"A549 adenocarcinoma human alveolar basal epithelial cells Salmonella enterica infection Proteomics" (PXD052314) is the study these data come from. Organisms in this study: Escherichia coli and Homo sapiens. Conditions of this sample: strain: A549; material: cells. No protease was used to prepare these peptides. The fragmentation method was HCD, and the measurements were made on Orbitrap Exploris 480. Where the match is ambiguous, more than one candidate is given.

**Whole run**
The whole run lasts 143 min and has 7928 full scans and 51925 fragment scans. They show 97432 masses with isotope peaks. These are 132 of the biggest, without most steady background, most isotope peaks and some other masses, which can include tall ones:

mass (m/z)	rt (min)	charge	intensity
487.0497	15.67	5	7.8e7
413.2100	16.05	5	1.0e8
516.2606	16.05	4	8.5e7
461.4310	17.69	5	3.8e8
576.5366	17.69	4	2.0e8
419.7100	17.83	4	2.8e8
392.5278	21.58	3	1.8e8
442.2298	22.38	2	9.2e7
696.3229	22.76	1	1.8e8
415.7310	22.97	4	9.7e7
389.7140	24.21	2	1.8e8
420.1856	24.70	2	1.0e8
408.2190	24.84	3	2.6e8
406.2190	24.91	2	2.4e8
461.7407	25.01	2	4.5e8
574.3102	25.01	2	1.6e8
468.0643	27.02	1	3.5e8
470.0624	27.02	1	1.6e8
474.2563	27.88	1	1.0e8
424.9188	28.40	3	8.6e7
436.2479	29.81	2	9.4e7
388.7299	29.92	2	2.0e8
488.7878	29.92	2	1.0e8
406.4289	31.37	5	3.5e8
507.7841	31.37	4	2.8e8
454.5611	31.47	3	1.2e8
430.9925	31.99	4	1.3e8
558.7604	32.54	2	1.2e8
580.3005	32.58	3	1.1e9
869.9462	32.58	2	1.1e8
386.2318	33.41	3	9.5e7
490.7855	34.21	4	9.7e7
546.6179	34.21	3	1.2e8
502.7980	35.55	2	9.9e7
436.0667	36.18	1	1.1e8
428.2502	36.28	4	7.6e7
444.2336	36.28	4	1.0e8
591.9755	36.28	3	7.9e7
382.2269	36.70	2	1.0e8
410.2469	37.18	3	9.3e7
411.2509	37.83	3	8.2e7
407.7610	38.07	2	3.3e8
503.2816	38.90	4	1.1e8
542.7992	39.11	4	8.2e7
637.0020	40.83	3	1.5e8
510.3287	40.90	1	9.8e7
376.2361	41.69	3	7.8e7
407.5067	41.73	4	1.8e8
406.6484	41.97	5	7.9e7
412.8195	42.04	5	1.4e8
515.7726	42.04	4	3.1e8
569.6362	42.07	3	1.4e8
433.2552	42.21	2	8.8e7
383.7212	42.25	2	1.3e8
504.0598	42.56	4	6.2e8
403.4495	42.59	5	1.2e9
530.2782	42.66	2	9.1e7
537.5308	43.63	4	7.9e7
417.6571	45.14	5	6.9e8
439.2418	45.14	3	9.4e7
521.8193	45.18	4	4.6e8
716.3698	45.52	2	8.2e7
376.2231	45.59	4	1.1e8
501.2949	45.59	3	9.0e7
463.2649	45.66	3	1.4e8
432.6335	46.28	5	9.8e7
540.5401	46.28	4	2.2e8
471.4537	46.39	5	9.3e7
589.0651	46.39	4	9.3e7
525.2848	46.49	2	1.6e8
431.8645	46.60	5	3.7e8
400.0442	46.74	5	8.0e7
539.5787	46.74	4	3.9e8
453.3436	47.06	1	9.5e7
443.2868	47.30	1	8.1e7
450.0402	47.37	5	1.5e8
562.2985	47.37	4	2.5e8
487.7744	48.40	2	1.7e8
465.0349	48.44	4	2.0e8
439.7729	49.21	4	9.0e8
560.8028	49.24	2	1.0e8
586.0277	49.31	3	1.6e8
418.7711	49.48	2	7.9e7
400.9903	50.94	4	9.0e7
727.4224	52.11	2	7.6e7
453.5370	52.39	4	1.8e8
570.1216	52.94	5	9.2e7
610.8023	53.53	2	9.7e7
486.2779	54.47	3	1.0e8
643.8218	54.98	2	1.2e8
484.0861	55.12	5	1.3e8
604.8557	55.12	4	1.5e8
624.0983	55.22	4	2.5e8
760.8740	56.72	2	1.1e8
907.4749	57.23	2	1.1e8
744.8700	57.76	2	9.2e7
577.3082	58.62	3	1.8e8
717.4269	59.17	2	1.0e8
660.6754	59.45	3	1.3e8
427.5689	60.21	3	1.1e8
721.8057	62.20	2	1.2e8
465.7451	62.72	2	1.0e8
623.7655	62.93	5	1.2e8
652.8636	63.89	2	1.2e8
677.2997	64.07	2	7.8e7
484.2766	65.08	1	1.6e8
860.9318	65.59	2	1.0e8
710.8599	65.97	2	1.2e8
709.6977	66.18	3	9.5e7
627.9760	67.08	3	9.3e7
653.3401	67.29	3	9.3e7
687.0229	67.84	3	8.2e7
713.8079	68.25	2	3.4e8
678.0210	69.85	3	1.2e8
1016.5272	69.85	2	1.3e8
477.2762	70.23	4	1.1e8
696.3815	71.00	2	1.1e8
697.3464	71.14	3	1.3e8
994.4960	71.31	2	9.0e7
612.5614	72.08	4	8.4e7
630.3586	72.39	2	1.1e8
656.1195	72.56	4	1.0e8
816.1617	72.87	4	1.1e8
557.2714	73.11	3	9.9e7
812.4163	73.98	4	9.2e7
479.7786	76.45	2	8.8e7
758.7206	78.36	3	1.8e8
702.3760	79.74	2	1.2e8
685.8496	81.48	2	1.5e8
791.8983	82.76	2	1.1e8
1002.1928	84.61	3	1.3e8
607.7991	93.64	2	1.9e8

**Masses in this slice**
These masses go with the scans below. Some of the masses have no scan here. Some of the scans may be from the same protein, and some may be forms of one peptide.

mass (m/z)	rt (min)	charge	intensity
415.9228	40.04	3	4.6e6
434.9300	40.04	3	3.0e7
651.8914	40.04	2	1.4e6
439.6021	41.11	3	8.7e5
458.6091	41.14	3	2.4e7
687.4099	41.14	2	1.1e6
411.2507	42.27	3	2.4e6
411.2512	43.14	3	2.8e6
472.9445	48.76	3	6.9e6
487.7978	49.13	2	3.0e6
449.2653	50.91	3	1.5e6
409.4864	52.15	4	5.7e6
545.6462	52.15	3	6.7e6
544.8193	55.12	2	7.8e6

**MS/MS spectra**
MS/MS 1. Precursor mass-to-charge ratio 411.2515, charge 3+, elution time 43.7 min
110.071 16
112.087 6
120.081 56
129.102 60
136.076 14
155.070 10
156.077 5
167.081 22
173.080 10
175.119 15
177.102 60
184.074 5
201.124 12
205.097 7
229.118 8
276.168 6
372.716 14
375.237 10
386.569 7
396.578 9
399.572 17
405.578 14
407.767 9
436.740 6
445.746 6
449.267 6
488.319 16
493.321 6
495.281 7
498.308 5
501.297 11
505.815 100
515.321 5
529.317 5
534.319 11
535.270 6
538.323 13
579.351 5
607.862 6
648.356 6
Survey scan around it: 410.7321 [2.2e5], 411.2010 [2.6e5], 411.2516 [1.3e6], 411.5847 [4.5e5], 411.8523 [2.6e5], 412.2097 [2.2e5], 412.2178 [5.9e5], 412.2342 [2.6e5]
Matches:
1) GFGRIGRLVTR - firm, 99%
Labelled peaks: 175.119 is y1 +R; 276.168 is y2 +T; 375.237 is y3 +V; 488.319 is y4 +L; 407.767 is y7^2+ +IGR; 205.097 is b2 +GF; 372.716 is b7^2+; 529.317 is b10^2+ +LVT; 505.815 is y9-NH3^2+; 579.351 is y10-NH3^2+; 177.102 is a2; 405.578 is p-NH3^3+; 201.124 is VT internal; 112.087 is imm. R-NH3; 120.081 is imm. F

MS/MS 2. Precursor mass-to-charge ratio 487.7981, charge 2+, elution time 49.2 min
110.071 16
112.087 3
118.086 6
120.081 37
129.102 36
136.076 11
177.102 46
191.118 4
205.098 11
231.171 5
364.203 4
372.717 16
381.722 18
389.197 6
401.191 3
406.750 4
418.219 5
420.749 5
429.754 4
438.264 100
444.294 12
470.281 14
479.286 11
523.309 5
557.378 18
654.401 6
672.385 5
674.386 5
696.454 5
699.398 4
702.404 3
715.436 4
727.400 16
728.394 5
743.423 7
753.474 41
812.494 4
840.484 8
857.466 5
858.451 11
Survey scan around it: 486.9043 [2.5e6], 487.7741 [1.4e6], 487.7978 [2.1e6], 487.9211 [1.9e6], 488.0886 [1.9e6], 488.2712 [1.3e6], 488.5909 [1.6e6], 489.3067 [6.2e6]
Matches:
1) GFGRIGRLV - tentative, 50%
2) GFGRIGRIV - tentative, 50%
Labelled peaks for the leading candidate: 118.086 is y1 +V; 231.171 is y2 +L; 444.294 is y4 +GR; 557.378 is y5 +I; 205.098 is b2 +GF; 418.219 is b4 +GR; 372.717 is b7^2+ +IGR; 696.454 is y6-NH3; 753.474 is y7-NH3; 401.191 is b4-NH3; 727.400 is b7-NH3; 364.203 is b7-NH3^2+; 840.484 is b8-NH3; 420.749 is b8-NH3^2+; 177.102 is a2; 479.286 is p-NH3^2+; 112.087 is imm. R-NH3; 120.081 is imm. F

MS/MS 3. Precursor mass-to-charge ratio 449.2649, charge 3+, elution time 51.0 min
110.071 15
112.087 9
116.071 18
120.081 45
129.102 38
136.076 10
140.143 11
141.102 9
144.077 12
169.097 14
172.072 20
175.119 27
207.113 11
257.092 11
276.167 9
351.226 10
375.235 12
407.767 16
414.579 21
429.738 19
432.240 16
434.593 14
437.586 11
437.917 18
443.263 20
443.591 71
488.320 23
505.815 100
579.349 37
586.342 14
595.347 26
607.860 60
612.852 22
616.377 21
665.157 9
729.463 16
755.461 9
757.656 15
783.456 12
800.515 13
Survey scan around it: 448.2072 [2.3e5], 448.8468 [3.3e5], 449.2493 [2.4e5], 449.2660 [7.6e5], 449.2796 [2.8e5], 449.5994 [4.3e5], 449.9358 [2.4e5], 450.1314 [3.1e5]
Relative to scan 1, the neutral mass is about 114.04 Da heavier. Shared peaks include scan 1's y1, y2, y3, y4 and y7^2+. Moved by the same mass, divided by the ion's charge: scan 1's b7^2+ to 429.738 (b8^2+ here), b10^2+ to 586.342 (b11^2+ here).
Matches:
1) NGFGRIGRLVTR - firm, 99%
Labelled peaks: 175.119 is y1 +R; 276.167 is y2 +T; 375.235 is y3 +V; 488.320 is y4 +L; 351.226 is y6^2+ +GR; 407.767 is y7^2+ +I; 616.377 is y11^2+; 172.072 is b2 +NG; 429.738 is b8^2+; 586.342 is b11^2+ +LVT; 505.815 is y9-NH3^2+; 579.349 is y10-NH3^2+; 607.860 is y11-NH3^2+; 144.077 is a2; 443.263 is p-H2O^3+; 443.591 is p-NH3^3+; 112.087 is imm. R-NH3; 120.081 is imm. F

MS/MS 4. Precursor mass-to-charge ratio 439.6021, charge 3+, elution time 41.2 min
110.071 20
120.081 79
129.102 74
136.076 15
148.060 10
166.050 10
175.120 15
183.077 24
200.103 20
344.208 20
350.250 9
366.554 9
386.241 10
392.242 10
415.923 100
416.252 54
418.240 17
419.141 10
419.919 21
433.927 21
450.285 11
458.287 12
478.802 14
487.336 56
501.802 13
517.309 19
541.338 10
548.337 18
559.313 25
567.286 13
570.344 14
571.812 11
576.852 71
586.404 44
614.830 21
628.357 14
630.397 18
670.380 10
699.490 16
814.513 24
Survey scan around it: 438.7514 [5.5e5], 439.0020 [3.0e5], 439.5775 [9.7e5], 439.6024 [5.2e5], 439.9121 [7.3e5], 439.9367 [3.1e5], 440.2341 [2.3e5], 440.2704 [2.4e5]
Matches:
1) FGRIGRLVTRAA - good, 90%
Labelled peaks: 418.240 is y4; 517.309 is y5 +V; 630.397 is y6 +L; 478.802 is y9^2+ +IGR; 344.208 is b6^2+; 450.285 is b8^2+ +LV; 548.337 is y10-NH3^2+; 576.852 is y11-NH3^2+; 670.380 is b6-NH3; 392.242 is b7-NH3^2+; 570.344 is b10-NH3^2+; 433.927 is p-NH3^3+; 120.081 is imm. F
Probably mixed in: AQDSTDLVAKLR [z=3] - 175.120 is y1; 200.103 is b2; 487.336 is y4; 586.404 is y5; 699.490 is y6; 814.513 is y7

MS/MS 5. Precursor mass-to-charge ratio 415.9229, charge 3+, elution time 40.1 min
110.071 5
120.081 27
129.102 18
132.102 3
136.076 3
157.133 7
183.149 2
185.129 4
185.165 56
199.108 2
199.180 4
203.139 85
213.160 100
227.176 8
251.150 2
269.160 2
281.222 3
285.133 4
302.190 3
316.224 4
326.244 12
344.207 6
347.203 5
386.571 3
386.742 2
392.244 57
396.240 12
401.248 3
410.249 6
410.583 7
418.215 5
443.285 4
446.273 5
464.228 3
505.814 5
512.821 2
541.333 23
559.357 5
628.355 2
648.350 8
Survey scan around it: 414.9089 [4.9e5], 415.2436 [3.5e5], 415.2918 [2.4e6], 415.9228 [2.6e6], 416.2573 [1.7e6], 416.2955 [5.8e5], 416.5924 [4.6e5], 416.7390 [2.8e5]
Compared with scan 4, this peptide measures about 71.04 Da lighter. The peaks in common include scan 4's b6^2+. Shifted by that mass, divided by the ion's charge: scan 4's y4 to 347.203 (y3 here), y5 to 446.273 (y4 here), y6 to 559.357 (y5 here), y9^2+ to 443.285 (y8^2+ here).
Matches:
1) FGRIGRLVTRA - good, 95%
Labelled peaks: 347.203 is y3 +TRA; 446.273 is y4 +V; 559.357 is y5 +L; 386.742 is y7^2+ +GR; 443.285 is y8^2+ +I; 344.207 is b6^2+; 512.821 is y9-NH3^2+; 541.333 is y10-NH3^2+; 410.249 is p-NH3^3+; 120.081 is imm. F; 410.583 is p-NH3^3+ isotope

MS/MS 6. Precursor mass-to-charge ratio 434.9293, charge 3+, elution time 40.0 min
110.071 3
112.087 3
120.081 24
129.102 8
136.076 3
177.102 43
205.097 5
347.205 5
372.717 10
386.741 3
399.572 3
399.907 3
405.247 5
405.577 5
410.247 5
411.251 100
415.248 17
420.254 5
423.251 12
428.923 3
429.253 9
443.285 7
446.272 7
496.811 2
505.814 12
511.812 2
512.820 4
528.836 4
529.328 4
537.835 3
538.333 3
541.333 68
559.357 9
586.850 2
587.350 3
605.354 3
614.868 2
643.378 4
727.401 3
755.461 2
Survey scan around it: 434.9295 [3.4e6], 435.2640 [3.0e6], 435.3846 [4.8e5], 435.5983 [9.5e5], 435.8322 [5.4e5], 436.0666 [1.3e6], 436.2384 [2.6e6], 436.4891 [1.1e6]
Compared with scan 5, this peptide measures about 57.02 Da heavier. The peaks in common include scan 5's y3, y4, y5, y7^2+ and y8^2+. Moved by the same mass, divided by the ion's charge: that scan's b6^2+ to 372.717 (b7^2+ here).
Matches:
1) GFGRIGRLVTRA - firm, 99%
Labelled peaks: 347.205 is y3 +TRA; 446.272 is y4 +V; 559.357 is y5 +L; 386.741 is y7^2+ +GR; 443.285 is y8^2+ +I; 205.097 is b2 +GF; 372.717 is b7^2+; 512.820 is y9-NH3^2+; 541.333 is y10-NH3^2+; 614.868 is y11-NH3^2+; 727.401 is b7-NH3; 420.254 is b8-H2O^2+; 177.102 is a2; 428.923 is p-H2O^3+; 112.087 is imm. R-NH3; 120.081 is imm. F

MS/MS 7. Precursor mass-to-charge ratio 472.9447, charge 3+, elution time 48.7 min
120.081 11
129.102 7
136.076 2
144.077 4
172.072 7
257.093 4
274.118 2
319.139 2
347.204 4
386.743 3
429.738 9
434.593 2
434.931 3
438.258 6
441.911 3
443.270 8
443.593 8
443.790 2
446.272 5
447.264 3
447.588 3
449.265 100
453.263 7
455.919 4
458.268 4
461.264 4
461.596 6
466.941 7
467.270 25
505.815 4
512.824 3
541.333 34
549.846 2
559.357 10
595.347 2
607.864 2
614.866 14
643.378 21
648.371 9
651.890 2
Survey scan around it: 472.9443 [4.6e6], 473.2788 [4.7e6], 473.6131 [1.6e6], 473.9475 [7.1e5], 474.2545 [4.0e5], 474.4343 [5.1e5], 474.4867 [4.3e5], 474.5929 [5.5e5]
Against scan 3, the neutral mass is about 71.04 Da heavier. Shared peaks include that scan's b2 and b8^2+. Shifted by that mass, divided by the ion's charge: that scan's y2 to 347.204 (y3 here), y3 to 446.272 (y4 here), y4 to 559.357 (y5 here), y6^2+ to 386.743 (y7^2+ here), y11^2+ to 651.890 (y12^2+ here).
Matches:
1) NGFGRIGRLVTRA - firm, 99%
Labelled peaks: 347.204 is y3 +TRA; 446.272 is y4 +V; 559.357 is y5 +L; 386.743 is y7^2+ +GR; 549.846 is y10^2+ +GRI; 651.890 is y12^2+ +GF; 434.931 is y12^3+; 172.072 is b2 +NG; 319.139 is b3 +F; 429.738 is b8^2+; 512.824 is y9-NH3^2+; 541.333 is y10-NH3^2+; 614.866 is y11-NH3^2+; 643.378 is y12-NH3^2+; 144.077 is a2; 466.941 is p-H2O^3+; 467.270 is p-NH3^3+; 120.081 is imm. F

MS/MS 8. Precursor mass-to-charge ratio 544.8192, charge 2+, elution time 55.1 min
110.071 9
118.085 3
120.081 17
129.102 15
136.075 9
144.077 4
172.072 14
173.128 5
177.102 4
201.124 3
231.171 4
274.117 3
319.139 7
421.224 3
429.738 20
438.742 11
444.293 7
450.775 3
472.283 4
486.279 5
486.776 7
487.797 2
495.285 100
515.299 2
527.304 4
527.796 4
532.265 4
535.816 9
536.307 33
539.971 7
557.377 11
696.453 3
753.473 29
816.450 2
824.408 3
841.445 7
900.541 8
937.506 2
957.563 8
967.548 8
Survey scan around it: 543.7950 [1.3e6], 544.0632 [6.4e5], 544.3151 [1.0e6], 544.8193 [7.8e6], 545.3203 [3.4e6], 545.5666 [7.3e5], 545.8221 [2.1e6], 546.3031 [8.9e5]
Matches:
1) NGFGRIGRLV - tentative, 50%
2) NGFGRIGRIV - tentative, 50%
Labelled peaks for the leading candidate: 118.085 is y1 +V; 231.171 is y2 +L; 444.293 is y4 +GR; 557.377 is y5 +I; 487.797 is y9^2+; 172.072 is b2 +NG; 319.139 is b3 +F; 532.265 is b5 +GR; 429.738 is b8^2+ +IGR; 486.279 is b9^2+ +L; 696.453 is y6-NH3; 753.473 is y7-NH3; 900.541 is y8-NH3; 450.775 is y8-NH3^2+; 957.563 is y9-NH3; 841.445 is b8-NH3; 421.224 is b8-NH3^2+; 144.077 is a2; 535.816 is p-H2O^2+; 536.307 is p-NH3^2+; 120.081 is imm. F

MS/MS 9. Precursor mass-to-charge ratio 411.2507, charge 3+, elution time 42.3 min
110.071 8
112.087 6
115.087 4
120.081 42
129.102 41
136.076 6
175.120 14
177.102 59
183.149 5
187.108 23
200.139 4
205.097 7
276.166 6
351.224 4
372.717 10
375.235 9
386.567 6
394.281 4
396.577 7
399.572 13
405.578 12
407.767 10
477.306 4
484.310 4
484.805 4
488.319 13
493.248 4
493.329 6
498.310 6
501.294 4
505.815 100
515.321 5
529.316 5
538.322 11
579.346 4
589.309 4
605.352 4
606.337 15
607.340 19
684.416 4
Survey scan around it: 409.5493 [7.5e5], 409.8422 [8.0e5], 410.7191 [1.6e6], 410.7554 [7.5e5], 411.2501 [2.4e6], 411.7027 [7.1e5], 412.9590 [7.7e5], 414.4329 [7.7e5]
The same precursor as scan 1. Shared peaks include that scan's b2, b7^2+, b10^2+, y1, y2, y3, y4 and y7^2+.
Matches:
1) GFGRIGRLVTR - firm, 99%
Labelled peaks: 175.120 is y1 +R; 276.166 is y2 +T; 375.235 is y3 +V; 488.319 is y4 +L; 351.224 is y6^2+ +GR; 407.767 is y7^2+ +I; 205.097 is b2 +GF; 372.717 is b7^2+; 529.316 is b10^2+ +LVT; 684.416 is y6-NH3; 477.306 is y8-NH3^2+; 505.815 is y9-NH3^2+; 579.346 is y10-NH3^2+; 177.102 is a2; 405.578 is p-NH3^3+; 112.087 is imm. R-NH3; 120.081 is imm. F

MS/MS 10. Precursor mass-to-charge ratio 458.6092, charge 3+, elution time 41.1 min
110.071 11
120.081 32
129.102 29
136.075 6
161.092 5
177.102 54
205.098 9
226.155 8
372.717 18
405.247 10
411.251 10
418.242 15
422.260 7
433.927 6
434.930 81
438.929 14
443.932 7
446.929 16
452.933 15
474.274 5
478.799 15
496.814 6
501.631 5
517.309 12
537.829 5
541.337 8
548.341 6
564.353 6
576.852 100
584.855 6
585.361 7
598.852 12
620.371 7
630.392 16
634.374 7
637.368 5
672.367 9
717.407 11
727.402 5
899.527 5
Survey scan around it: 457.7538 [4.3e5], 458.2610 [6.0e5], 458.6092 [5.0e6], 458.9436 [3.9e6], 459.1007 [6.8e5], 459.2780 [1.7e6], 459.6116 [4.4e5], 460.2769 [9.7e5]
Relative to scan 4, the neutral mass is about 57.02 Da heavier. Recurring here: scan 4's y4, y5 and y6. Shifted by that mass, divided by the ion's charge: that scan's b6^2+ to 372.717 (b7^2+ here), b8^2+ to 478.799 (b9^2+ here).
Matches:
1) GFGRIGRLVTRAA - firm, 99%
Labelled peaks: 161.092 is y2 +AA; 418.242 is y4 +TR; 517.309 is y5 +V; 630.392 is y6 +L; 422.260 is y8^2+ +GR; 585.361 is y11^2+ +GRI; 205.098 is b2 +GF; 372.717 is b7^2+; 478.799 is b9^2+ +LV; 548.341 is y10-NH3^2+; 576.852 is y11-NH3^2+; 727.402 is b7-NH3; 598.852 is b11-NH3^2+; 634.374 is b12-NH3^2+; 177.102 is a2; 452.933 is p-NH3^3+; 120.081 is imm. F

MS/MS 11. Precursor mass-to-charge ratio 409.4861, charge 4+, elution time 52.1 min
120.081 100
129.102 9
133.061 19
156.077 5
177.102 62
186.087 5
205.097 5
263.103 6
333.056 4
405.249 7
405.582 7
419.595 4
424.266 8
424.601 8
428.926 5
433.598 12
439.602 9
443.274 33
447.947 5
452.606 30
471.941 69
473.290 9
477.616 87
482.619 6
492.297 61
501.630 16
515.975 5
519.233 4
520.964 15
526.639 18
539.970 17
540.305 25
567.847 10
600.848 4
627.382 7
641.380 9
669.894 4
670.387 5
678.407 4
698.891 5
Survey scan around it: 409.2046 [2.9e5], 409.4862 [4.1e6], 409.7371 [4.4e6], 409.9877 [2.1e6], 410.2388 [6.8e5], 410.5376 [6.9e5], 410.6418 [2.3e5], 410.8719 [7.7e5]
Matches:
1) GFGRIGRLVTRAAFN - good, 90%
Labelled peaks: 133.061 is y1 +N; 477.616 is y13^3+; 526.639 is y14^3+ +F; 205.097 is b2 +GF; 405.249 is b11^3+; 428.926 is b12^3+ +A; 678.407 is b13^2+ +A; 452.606 is b13^3+; 501.630 is b14^3+ +F; 263.103 is y2-NH3; 600.848 is y11-NH3^2+; 669.894 is b13-NH3^2+; 177.102 is a2; 120.081 is imm. F; 405.582 is b11^3+ isotope

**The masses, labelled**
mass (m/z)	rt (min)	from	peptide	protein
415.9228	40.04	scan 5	FGRIGRLVTRA	GAPDH
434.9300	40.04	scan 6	GFGRIGRLVTRA	GAPDH
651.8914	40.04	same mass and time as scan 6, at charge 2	GFGRIGRLVTRA	GAPDH
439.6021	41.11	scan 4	FGRIGRLVTRAA	GAPDH
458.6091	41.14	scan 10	GFGRIGRLVTRAA	GAPDH
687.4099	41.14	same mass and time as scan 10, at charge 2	GFGRIGRLVTRAA	GAPDH
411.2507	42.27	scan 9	GFGRIGRLVTR	GAPDH
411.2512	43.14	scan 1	GFGRIGRLVTR	GAPDH
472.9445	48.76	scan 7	NGFGRIGRLVTRA	GAPDH
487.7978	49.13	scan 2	GFGRIGRLV (I or L uncertain)	GAPDH (or a close relative)
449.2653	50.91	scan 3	NGFGRIGRLVTR	GAPDH
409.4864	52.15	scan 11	GFGRIGRLVTRAAFN	GAPDH
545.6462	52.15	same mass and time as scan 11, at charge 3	GFGRIGRLVTRAAFN	GAPDH
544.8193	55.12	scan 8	NGFGRIGRLV (I or L uncertain)	GAPDH (or a close relative)

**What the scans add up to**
- Scans 1, 2, 3, 4, 5, 6, 7, 8, 9, 10 and 11: 10 peptides of Glyceraldehyde-3-phosphate dehydrogenase (GAPDH, P04406). These scans cover residues 9-24 of its 335 residues. 2 of the peptides could also come from a close relative.